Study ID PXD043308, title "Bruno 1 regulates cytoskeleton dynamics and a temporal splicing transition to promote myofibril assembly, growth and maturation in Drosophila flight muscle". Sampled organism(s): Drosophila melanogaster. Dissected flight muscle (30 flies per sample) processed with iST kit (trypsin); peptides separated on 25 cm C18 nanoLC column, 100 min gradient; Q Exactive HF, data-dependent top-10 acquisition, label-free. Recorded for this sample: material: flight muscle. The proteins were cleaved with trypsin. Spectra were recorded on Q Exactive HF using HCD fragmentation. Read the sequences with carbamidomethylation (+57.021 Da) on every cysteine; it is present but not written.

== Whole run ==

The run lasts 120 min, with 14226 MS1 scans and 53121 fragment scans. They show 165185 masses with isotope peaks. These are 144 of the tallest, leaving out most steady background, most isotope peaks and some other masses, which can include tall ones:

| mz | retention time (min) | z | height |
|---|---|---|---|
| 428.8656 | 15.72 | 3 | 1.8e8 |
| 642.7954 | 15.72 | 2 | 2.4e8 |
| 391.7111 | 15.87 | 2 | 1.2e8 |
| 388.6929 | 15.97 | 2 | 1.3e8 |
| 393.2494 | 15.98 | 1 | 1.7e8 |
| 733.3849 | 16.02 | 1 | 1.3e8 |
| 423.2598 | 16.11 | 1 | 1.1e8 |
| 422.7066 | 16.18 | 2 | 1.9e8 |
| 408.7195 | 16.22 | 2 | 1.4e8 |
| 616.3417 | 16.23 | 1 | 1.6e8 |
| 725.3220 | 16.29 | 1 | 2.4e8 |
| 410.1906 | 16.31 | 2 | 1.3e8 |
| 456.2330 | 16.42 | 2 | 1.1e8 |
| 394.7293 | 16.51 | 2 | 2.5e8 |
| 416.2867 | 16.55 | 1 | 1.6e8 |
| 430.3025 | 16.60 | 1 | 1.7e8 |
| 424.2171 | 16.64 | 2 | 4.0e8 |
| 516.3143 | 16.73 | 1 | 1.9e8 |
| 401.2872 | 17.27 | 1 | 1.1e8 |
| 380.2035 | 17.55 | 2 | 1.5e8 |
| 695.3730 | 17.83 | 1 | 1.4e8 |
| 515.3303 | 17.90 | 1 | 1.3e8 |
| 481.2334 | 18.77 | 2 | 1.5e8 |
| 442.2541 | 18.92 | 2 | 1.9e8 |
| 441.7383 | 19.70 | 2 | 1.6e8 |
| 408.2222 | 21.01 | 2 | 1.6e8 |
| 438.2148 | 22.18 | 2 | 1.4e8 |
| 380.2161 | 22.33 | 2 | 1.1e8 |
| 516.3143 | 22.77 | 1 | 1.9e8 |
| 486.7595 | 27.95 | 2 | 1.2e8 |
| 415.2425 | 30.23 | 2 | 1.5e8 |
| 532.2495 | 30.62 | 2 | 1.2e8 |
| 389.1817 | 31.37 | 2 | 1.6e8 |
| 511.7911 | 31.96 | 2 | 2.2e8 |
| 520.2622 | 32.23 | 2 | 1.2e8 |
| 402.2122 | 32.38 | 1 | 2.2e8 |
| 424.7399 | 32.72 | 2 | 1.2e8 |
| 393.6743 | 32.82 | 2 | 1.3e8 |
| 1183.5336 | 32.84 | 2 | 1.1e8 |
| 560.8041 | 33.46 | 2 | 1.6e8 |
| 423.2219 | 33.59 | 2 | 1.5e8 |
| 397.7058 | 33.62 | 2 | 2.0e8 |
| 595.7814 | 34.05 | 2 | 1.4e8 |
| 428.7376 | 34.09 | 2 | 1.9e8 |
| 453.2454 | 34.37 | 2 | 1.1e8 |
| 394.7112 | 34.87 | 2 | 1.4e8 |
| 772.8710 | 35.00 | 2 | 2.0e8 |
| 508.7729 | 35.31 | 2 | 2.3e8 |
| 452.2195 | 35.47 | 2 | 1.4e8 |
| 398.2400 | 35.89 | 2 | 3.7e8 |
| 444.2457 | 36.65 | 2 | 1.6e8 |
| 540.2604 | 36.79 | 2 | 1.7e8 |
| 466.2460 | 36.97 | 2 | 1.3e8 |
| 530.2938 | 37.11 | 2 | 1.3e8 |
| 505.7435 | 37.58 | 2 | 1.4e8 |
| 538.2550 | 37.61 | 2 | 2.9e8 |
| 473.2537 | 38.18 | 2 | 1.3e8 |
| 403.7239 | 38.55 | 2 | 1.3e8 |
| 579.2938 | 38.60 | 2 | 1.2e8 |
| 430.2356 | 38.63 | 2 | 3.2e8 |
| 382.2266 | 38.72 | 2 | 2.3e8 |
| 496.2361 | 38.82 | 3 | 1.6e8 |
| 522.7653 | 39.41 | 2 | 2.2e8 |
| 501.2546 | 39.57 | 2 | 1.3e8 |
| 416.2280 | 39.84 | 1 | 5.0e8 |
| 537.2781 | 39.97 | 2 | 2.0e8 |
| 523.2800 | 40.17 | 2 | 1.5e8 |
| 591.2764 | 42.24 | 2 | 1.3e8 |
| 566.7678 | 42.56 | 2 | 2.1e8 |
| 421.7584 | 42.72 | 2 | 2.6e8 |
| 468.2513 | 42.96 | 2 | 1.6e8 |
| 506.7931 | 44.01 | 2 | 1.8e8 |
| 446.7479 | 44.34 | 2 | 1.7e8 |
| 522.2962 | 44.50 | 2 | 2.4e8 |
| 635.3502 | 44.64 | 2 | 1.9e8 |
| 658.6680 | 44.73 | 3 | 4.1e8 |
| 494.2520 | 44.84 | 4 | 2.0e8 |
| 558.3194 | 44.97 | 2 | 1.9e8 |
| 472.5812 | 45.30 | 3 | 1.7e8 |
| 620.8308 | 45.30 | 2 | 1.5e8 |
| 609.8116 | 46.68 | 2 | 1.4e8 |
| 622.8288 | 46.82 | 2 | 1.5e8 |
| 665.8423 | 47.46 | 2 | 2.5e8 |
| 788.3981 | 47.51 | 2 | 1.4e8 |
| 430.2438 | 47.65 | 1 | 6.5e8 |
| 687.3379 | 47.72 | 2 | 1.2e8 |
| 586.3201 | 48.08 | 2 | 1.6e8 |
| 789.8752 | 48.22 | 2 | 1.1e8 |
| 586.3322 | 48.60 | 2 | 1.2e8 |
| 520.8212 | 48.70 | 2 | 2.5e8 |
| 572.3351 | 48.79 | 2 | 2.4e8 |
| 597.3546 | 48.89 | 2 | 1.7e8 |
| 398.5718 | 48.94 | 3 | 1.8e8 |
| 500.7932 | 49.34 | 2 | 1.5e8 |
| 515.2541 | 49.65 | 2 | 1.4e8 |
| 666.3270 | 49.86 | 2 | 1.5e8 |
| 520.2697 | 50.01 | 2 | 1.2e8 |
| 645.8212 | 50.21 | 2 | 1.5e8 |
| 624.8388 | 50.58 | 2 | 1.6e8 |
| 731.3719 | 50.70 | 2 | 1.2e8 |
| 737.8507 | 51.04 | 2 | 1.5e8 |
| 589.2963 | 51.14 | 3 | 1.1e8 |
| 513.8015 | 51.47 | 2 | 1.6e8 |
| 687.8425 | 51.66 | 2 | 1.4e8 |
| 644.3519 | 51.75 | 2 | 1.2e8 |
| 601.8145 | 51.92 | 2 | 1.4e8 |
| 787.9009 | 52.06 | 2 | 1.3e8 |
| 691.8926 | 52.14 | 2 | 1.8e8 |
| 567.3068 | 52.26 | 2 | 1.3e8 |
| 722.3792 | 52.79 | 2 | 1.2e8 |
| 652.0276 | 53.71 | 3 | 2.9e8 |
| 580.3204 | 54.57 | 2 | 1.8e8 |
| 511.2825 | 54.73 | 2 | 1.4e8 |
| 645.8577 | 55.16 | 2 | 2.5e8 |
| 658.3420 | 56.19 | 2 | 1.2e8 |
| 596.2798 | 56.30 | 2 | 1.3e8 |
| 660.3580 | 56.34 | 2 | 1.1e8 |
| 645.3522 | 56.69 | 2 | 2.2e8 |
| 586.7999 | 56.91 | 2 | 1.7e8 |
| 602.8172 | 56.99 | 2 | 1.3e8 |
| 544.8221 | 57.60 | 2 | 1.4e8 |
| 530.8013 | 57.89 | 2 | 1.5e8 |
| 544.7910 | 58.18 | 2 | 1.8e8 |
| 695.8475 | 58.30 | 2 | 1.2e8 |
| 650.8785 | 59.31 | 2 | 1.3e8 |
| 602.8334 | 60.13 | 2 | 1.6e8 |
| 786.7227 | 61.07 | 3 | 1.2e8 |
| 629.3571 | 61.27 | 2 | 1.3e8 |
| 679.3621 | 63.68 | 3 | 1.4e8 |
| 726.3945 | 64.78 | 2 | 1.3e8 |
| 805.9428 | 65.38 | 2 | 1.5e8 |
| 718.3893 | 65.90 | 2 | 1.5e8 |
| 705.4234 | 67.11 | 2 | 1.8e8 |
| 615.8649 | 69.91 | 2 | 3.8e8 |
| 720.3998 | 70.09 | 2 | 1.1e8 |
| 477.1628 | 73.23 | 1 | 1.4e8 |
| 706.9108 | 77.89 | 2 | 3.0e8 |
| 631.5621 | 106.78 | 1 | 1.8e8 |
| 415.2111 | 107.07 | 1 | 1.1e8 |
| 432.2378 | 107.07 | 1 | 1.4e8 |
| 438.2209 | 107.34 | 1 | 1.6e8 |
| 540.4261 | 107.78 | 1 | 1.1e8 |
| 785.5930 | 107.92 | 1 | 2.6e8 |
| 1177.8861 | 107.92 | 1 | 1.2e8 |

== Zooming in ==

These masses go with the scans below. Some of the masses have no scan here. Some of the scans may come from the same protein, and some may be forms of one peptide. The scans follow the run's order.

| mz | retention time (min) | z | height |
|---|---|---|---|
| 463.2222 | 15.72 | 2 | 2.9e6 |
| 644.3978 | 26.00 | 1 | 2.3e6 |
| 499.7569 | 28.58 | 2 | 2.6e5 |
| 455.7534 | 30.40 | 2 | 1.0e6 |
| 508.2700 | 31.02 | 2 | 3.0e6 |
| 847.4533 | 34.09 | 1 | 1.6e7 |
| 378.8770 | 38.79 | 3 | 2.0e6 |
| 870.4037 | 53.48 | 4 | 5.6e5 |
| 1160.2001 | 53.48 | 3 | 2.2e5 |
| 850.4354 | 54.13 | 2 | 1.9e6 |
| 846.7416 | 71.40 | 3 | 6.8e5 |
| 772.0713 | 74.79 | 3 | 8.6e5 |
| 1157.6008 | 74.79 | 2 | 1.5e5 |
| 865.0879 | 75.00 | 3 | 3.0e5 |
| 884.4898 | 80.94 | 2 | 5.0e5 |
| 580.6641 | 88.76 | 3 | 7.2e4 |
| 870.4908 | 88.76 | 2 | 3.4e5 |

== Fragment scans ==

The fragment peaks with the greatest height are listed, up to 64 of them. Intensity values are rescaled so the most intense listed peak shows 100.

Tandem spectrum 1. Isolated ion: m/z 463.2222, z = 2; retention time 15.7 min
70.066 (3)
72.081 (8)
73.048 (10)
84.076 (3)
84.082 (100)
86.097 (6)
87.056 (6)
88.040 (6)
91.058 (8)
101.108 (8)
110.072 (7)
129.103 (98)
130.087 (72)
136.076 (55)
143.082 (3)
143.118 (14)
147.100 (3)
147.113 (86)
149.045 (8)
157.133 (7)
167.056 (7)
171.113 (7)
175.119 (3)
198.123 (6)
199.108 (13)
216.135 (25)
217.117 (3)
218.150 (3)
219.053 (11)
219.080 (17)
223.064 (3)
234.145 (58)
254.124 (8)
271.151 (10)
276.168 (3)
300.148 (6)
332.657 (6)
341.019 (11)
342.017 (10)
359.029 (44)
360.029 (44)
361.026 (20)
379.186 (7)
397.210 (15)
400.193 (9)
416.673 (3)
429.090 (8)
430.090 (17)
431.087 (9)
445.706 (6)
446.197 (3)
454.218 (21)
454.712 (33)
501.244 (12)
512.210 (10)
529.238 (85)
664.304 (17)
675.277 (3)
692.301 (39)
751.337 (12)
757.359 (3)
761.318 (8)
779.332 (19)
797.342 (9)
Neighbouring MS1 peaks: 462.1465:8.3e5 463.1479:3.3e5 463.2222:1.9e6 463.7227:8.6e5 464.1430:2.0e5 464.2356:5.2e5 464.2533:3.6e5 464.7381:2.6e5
Suggested sequence: NREEYSK
Estimated confidence: 99%
Assignments: 147.11: y1 +K, 234.15: y2 +S, 397.21: y3 +Y, 271.15: b2 +NR, 400.19: b3 +E, 529.24: b4 +E, 692.30: b5 +Y, 779.33: b6 +S, 129.10: y1-18, 130.09: y1-17, 216.14: y2-18, 217.12: y2-17, 254.12: b2-17, 512.21: b4-17, 675.28: b5-17, 761.32: b6-18, 87.06: a1, 501.24: a4, 664.30: a5, 751.34: a6, 454.22: precursor-18^2, 454.71: precursor-17^2, 84.08: immonium K-17, 101.11: immonium K, 136.08: immonium Y

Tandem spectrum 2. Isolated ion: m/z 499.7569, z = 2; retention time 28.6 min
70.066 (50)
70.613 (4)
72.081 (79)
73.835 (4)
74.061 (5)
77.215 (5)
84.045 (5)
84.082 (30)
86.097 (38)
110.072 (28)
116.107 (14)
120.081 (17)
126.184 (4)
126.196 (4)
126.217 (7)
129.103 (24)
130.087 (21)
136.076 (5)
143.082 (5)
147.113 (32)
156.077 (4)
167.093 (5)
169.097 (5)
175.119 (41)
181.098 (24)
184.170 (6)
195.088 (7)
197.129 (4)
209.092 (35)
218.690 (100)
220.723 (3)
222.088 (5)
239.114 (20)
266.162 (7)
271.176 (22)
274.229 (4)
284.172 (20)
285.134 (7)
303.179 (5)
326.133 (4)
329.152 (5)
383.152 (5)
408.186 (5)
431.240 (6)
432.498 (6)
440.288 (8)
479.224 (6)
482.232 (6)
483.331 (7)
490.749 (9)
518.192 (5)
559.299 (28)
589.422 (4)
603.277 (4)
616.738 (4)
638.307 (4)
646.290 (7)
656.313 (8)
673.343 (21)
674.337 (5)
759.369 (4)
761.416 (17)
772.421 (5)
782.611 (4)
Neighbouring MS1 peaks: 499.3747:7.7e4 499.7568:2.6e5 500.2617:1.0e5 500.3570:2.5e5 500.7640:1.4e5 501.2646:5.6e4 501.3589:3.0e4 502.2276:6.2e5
Suggested sequence: EPVNGAFHK
Estimated confidence: 99%
Assignments: 147.11: y1 +K, 284.17: y2 +H, 431.24: y3 +F, 559.30: y5 +GA, 673.34: y6 +N, 129.10: y1-18, 130.09: y1-17, 266.16: y2-18, 656.31: y6-17, 209.09: b2-18, 479.22: b5-18, 490.75: precursor-18^2, 197.13: internal PV, 285.13: internal FH, 70.07: immonium P, 72.08: immonium V, 84.05: immonium E-18, 84.08: immonium K-17, 110.07: immonium H, 120.08: immonium F

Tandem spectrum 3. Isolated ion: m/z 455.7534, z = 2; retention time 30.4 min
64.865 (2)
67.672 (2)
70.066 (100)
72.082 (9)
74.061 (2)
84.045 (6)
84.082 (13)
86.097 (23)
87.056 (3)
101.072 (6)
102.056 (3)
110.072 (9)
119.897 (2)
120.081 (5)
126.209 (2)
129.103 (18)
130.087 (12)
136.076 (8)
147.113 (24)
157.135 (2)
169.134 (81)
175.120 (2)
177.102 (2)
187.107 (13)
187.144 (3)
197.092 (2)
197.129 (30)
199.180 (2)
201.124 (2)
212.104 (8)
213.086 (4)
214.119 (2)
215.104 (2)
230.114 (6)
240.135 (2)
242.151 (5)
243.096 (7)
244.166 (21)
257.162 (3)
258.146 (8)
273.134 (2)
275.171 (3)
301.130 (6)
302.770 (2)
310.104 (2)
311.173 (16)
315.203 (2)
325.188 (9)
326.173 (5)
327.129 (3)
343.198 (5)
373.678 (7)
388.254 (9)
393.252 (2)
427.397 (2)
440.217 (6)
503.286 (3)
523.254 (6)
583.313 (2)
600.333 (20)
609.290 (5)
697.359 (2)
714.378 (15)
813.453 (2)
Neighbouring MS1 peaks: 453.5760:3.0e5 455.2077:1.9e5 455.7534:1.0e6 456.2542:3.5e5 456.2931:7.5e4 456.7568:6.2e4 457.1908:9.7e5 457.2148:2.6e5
Suggested sequence: PVNPDLQK
Estimated confidence: 99%
Assignments: 147.11: y1 +K, 275.17: y2 +Q, 388.25: y3 +L, 503.29: y4 +D, 600.33: y5 +P, 714.38: y6 +N, 813.45: y7 +V, 197.13: b2 +PV, 311.17: b3 +N, 523.25: b5 +PD, 129.10: y1-18, 130.09: y1-17, 257.16: y2-18, 258.15: y2-17, 583.31: y5-17, 697.36: y6-17, 169.13: a2, 212.10: internal NP, 213.09: internal PD, 214.12: internal VN, 242.15: internal LQ, 326.17: internal PDL, 327.13: internal NPD, 440.22: internal NPDL, 70.07: immonium P, 72.08: immonium V, 84.05: immonium Q-17, 84.08: immonium K-17, 86.10: immonium L/I, 87.06: immonium N, 101.07: immonium Q

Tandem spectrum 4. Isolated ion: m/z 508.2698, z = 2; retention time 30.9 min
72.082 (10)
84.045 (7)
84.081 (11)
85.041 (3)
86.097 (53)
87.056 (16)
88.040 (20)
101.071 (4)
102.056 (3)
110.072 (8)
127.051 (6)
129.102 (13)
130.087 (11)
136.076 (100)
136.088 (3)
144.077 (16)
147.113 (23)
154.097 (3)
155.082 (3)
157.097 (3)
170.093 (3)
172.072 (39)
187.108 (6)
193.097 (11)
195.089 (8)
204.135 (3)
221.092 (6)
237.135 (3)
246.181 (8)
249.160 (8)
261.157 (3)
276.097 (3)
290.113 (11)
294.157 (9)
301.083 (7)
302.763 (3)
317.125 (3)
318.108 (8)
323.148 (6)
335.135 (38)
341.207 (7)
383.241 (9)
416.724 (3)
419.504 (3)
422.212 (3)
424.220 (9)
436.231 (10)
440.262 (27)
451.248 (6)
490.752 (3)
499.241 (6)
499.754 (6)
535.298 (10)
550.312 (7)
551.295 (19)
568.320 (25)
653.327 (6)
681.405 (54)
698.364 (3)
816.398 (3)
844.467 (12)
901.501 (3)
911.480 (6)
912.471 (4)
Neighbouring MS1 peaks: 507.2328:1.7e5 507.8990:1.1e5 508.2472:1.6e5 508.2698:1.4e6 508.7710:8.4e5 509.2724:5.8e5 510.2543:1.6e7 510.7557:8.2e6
Suggested sequence: NGYLQGHVK
Estimated confidence: 99%
Assignments: 147.11: y1 +K, 246.18: y2 +V, 383.24: y3 +H, 440.26: y4 +G, 568.32: y5 +Q, 681.41: y6 +L, 341.21: y6^2, 844.47: y7 +Y, 451.25: y8^2 +G, 172.07: b2 +NG, 335.14: b3 +Y, 129.10: y1-18, 130.09: y1-17, 551.30: y5-17, 317.13: b3-18, 318.11: b3-17, 87.06: a1, 144.08: a2, 499.75: precursor-17^2, 193.10: internal GY-28, 195.09: internal GH, 221.09: internal GY, 237.14: internal HV, 294.16: internal GHV, 323.15: internal QGH, 422.21: internal QGHV, 436.23: internal LQGH, 72.08: immonium V, 84.05: immonium Q-17, 84.08: immonium K-17, 86.10: immonium L/I, 101.07: immonium Q, 110.07: immonium H, 136.08: immonium Y

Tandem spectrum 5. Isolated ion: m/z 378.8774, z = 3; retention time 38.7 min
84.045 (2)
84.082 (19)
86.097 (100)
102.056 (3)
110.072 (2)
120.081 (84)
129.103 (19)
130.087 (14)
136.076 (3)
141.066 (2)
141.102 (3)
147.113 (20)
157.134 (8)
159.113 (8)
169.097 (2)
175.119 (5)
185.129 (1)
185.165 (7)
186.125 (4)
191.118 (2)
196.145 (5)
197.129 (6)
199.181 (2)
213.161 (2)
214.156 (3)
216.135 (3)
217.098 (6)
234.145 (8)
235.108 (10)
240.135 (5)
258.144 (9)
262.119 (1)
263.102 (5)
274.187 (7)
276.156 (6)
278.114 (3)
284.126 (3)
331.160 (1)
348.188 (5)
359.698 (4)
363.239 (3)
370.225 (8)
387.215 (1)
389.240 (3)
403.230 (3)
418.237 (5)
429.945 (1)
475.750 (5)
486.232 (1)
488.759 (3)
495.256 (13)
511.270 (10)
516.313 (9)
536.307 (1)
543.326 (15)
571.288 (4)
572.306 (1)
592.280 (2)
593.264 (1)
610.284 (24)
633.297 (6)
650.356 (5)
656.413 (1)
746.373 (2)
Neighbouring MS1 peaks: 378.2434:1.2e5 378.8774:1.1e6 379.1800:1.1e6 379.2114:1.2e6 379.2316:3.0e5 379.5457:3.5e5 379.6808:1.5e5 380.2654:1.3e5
Suggested sequence: IAYEQIELR
Estimated confidence: 45%
Could also be: LEM[+15.9949]RSLIEK (prob. 30%)
Assignments, taking the likeliest candidate: 175.12: y1 +R, 475.75: y7^2, 511.27: y8^2 +A, 185.13: b2 +IA, 348.19: b3 +Y, 157.13: a2, 84.05: immonium E-18, 86.10: immonium L/I, 102.06: immonium E, 136.08: immonium Y

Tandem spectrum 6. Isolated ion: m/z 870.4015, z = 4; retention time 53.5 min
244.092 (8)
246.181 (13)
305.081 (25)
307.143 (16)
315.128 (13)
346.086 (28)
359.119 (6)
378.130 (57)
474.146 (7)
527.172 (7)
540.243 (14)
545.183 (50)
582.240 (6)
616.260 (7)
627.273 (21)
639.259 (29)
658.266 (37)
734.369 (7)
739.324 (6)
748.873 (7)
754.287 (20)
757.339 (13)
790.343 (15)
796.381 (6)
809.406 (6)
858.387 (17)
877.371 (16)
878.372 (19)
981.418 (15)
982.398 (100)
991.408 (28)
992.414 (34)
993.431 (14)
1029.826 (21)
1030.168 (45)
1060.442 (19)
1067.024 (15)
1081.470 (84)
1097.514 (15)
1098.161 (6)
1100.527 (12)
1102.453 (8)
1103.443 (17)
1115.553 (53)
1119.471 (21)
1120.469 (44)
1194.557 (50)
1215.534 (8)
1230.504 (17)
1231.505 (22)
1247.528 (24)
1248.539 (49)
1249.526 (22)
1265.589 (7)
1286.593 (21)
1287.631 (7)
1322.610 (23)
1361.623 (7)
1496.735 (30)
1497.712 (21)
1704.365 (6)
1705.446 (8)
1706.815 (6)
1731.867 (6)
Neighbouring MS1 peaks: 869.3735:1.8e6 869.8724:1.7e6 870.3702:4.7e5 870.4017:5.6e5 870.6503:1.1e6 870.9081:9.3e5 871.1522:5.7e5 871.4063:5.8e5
Suggested sequence: [+42.0106]-M[+15.9949]DSPLNDGSHHPPPHAPHPLADYQFSAEEVK
Estimated confidence: 90%
Assignments: 246.18: y2 +VK, 809.41: y7, 1100.53: y9 +YQ, 1286.59: y11 +AD, 1496.74: y13 +PL, 748.87: y13^2, 1067.02: y19^2, 1115.55: y20^2 +P, 1029.83: y28^3, 305.08: b2 +[+42.0106]-M[+15.9949]D, 1030.17: y28^3 M+1

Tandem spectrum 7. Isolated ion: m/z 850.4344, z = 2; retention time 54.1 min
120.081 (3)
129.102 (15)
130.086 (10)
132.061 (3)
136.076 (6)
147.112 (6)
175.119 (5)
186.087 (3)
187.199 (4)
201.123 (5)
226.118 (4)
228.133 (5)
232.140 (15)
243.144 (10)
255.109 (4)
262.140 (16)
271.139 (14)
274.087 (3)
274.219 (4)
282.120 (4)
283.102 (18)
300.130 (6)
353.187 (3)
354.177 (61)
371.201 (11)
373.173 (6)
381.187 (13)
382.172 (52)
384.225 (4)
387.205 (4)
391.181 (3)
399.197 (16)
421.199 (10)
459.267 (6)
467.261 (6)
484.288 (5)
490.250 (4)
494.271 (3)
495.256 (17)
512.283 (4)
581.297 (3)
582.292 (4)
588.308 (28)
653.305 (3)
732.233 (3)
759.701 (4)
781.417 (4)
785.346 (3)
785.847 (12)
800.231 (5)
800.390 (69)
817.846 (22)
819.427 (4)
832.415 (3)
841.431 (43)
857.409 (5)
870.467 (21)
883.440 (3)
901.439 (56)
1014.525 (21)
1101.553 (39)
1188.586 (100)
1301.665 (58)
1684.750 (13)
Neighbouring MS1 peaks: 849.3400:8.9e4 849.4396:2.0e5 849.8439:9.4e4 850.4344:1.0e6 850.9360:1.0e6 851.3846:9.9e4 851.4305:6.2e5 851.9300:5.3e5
Suggested sequence: QGGGVISSITPDENLGR
Estimated confidence: 99%
Assignments: 175.12: y1 +R, 232.14: y2 +G, 459.27: y4 +NL, 588.31: y5 +E, 800.39: y7 +PD, 901.44: y8 +T, 1014.53: y9 +I, 1101.55: y10 +S, 1188.59: y11 +S, 1301.67: y12 +I, 186.09: b2 +QG, 300.13: b4 +GG, 399.20: b5 +V, 512.28: b6 +I, 282.12: b4-18, 283.10: b4-17, 381.19: b5-18, 382.17: b5-17, 494.27: b6-18, 495.26: b6-17, 582.29: b7-17, 781.42: b9-18, 371.20: a5, 484.29: a6, 841.43: precursor-18^2, 201.12: internal IS, 228.13: internal NL, 271.14: internal GGGV

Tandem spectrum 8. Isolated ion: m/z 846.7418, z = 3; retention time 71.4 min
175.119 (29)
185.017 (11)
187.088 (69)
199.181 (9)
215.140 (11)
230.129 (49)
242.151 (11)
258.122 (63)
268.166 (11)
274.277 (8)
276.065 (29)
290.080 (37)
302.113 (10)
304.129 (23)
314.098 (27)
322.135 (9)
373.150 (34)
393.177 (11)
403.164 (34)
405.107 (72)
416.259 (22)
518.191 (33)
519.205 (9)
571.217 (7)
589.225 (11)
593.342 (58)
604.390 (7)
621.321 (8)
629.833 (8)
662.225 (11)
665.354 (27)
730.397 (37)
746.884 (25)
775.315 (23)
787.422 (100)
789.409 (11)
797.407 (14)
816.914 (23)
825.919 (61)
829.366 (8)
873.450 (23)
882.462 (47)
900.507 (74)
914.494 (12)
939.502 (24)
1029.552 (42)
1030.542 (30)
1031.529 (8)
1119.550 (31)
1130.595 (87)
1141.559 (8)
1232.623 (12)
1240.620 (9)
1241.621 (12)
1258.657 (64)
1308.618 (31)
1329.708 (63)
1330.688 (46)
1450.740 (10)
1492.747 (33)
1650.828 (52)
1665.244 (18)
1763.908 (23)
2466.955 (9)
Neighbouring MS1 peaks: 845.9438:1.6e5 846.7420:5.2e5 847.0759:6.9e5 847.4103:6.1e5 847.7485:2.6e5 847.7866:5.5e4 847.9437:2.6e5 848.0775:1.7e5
Suggested sequence: AWDCEIIGTYAQTELGHGTFLR
Estimated confidence: 99%
Assignments: 175.12: y1 +R, 593.34: y5, 730.40: y6 +H, 787.42: y7 +G, 900.51: y8 +L, 1029.55: y9 +E, 1130.60: y10 +T, 1258.66: y11 +Q, 629.83: y11^2, 1329.71: y12 +A, 665.35: y12^2, 1492.75: y13 +Y, 746.88: y13^2, 797.41: y14^2 +T, 1650.83: y15 +G, 825.92: y15^2, 1763.91: y16 +I, 882.46: y16^2, 258.12: b2 +AW, 373.15: b3 +D, 662.23: b5 +CE, 775.32: b6 +I, 1241.62: y11-17, 621.32: y11-17^2, 816.91: y15-18^2, 873.45: y16-18^2, 230.13: a2, 276.07: internal DC, 290.08: internal CE, 302.11: internal WD, 393.18: internal GTYA, 403.16: internal CEI, 405.11: internal DCE, 518.19: internal DCEI

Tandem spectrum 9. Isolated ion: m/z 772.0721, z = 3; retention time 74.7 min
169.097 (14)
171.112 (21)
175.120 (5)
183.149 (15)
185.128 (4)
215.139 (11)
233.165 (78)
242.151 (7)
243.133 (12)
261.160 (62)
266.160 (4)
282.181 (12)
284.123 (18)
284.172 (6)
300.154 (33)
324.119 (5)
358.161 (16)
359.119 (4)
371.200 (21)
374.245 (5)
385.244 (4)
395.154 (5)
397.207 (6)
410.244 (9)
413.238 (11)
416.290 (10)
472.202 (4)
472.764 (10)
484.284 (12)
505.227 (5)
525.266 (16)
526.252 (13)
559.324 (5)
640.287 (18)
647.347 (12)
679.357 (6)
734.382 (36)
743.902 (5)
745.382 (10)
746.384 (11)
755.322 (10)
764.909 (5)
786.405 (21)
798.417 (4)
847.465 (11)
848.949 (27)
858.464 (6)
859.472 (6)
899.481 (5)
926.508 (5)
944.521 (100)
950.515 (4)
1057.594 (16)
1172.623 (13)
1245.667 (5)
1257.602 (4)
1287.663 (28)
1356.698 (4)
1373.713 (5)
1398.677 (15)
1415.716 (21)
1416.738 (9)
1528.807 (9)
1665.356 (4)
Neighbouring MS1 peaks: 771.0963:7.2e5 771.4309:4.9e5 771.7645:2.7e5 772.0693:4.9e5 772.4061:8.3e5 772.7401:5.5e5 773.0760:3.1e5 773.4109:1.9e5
Suggested sequence: LFLEDPALQDDLPISYLSHK
Estimated confidence: 99%
Assignments: 284.17: y2 +HK, 371.20: y3 +S, 484.28: y4 +L, 647.35: y5 +Y, 734.38: y6 +S, 847.47: y7 +I, 944.52: y8 +P, 472.76: y8^2, 1057.59: y9 +L, 1172.62: y10 +D, 1287.66: y11 +D, 1415.72: y12 +Q, 1528.81: y13 +L, 764.91: y13^2, 848.95: y15^2 +PA, 261.16: b2 +LF, 374.25: b3 +L, 786.41: b7, 899.48: b8 +L, 1257.60: b11 +QDD, 266.16: y2-18, 926.51: y8-18, 1398.68: y12-17, 233.17: a2, 169.10: internal PA, 185.13: internal AL, 215.14: internal LE-28, 242.15: internal LQ, 243.13: internal LE, 282.18: internal PAL, 284.12: internal DPA, 358.16: internal LED, 359.12: internal QDD, 397.21: internal DPAL, 472.20: internal LQDD, 505.23: internal FLED, 525.27: internal PALQD

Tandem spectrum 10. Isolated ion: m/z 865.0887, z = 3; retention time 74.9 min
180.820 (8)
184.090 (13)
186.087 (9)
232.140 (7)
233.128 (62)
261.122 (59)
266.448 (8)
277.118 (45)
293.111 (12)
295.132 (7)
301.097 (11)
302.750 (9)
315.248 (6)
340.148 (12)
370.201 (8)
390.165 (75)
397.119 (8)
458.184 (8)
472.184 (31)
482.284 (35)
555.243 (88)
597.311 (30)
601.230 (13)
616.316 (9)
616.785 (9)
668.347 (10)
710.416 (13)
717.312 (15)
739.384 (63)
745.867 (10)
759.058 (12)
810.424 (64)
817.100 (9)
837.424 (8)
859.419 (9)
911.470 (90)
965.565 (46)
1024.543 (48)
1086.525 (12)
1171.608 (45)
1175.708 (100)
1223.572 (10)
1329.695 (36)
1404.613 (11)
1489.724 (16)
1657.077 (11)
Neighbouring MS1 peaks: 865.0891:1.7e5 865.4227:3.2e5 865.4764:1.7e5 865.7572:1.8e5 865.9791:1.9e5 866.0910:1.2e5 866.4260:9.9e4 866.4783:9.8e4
Suggested sequence: QGYGTEVAANLCGTFLTAAADLHGR
Estimated confidence: 99%
Assignments: 232.14: y2 +GR, 482.28: y4 +LH, 597.31: y5 +D, 668.35: y6 +A, 739.38: y7 +A, 810.42: y8 +A, 911.47: y9 +T, 1329.70: y13, 1489.72: y14 +C, 186.09: b2 +QG, 1086.53: b11-18, 1404.61: b14-18, 859.42: precursor-17^3

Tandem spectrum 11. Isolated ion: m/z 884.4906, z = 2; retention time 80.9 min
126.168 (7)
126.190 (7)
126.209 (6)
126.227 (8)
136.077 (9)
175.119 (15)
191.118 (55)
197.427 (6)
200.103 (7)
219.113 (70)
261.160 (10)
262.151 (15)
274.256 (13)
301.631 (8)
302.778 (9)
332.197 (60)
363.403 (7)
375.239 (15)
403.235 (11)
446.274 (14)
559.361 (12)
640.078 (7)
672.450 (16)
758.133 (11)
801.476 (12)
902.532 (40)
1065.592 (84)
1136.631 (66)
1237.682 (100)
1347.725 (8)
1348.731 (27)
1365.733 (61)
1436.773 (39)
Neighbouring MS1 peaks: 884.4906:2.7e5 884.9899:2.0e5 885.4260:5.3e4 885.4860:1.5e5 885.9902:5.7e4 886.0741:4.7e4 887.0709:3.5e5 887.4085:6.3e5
Suggested sequence: AFLAQTAYTELLALSR
Estimated confidence: 99%
Assignments: 175.12: y1 +R, 262.15: y2 +S, 375.24: y3 +L, 446.27: y4 +A, 559.36: y5 +L, 672.45: y6 +L, 801.48: y7 +E, 902.53: y8 +T, 1065.59: y9 +Y, 1136.63: y10 +A, 1237.68: y11 +T, 1365.73: y12 +Q, 1436.77: y13 +A, 219.11: b2 +AF, 332.20: b3 +L, 403.24: b4 +A, 1347.73: y12-18, 1348.73: y12-17, 191.12: a2, 200.10: internal AQ, 261.16: internal FL, 136.08: immonium Y

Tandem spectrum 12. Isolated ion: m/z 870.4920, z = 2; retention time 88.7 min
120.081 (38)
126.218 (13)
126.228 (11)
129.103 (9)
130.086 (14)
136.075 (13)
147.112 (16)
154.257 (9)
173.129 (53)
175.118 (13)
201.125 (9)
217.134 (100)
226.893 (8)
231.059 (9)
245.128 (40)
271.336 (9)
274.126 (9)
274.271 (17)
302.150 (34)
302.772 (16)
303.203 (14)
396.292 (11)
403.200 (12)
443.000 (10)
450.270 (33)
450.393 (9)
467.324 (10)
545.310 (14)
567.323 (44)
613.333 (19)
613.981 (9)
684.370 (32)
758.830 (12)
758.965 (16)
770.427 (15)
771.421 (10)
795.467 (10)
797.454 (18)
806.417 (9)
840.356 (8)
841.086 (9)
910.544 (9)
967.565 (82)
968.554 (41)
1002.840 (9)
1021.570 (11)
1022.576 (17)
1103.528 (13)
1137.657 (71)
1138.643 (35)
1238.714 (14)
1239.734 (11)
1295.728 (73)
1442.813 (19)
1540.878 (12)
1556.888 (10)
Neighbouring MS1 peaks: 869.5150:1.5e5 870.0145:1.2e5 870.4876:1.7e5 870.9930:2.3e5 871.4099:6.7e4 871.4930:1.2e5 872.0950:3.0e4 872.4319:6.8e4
Suggested sequence: SLPFGTGLGLLAYFGVK
Estimated confidence: 99%
Assignments: 147.11: y1 +K, 303.20: y3 +GV, 450.27: y4 +F, 613.33: y5 +Y, 684.37: y6 +A, 797.45: y7 +L, 910.54: y8 +L, 967.57: y9 +G, 1137.66: y11 +GL, 1238.71: y12 +T, 1295.73: y13 +G, 1442.81: y14 +F, 770.43: y15^2 +P, 201.13: b2 +SL, 129.10: y1-18, 130.09: y1-17, 173.13: a2, 217.13: internal PF-28, 245.13: internal PF, 302.15: internal PFG, 403.20: internal PFGT, 120.08: immonium F, 136.08: immonium Y

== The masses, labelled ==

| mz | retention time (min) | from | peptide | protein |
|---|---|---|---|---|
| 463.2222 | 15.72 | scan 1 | NREEYSK | asrij |
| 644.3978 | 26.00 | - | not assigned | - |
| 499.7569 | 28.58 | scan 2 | EPVNGAFHK | Acox1 |
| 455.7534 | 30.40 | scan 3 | PVNPDLQK | Acox1 |
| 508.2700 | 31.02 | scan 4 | NGYLQGHVK | asrij |
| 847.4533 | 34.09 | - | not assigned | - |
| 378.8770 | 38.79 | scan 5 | IAYEQIELR (only a guess) | Acox1, if the peptide is right |
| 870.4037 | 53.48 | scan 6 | [+42.0106]-M[+15.9949]DSPLNDGSHHPPPHAPHPLADYQFSAEEVK | asrij |
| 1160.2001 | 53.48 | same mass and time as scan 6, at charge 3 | [+42.0106]-M[+15.9949]DSPLNDGSHHPPPHAPHPLADYQFSAEEVK | asrij |
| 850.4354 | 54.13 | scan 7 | QGGGVISSITPDENLGR | asrij |
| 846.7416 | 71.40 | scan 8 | AWDCEIIGTYAQTELGHGTFLR | Acox1 |
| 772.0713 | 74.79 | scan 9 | LFLEDPALQDDLPISYLSHK | Acox1 |
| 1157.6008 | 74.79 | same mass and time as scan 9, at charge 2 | LFLEDPALQDDLPISYLSHK | Acox1 |
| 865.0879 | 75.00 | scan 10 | QGYGTEVAANLCGTFLTAAADLHGR | Acox1 |
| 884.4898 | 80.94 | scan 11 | AFLAQTAYTELLALSR | Acox1 |
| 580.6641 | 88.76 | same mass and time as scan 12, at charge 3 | SLPFGTGLGLLAYFGVK | asrij |
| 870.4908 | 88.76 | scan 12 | SLPFGTGLGLLAYFGVK | asrij |

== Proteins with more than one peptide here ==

- Scans 1, 4, 6, 7 and 12: 5 peptides of OCIA domain-containing protein 1 (asrij, Q9W1X9). These scans cover residues 1-31, 45-70, 117-133 and 210-216 of its 257 residues.
- Scans 2, 3, 8, 9, 10 and 11: 6 peptides of Acyl-coenzyme A oxidase 1 (Acox1, Q7KML2). These scans cover residues 5-12, 44-63, 140-161, 512-552 and 651-659 of its 669 residues. Scan 5 may belong here too.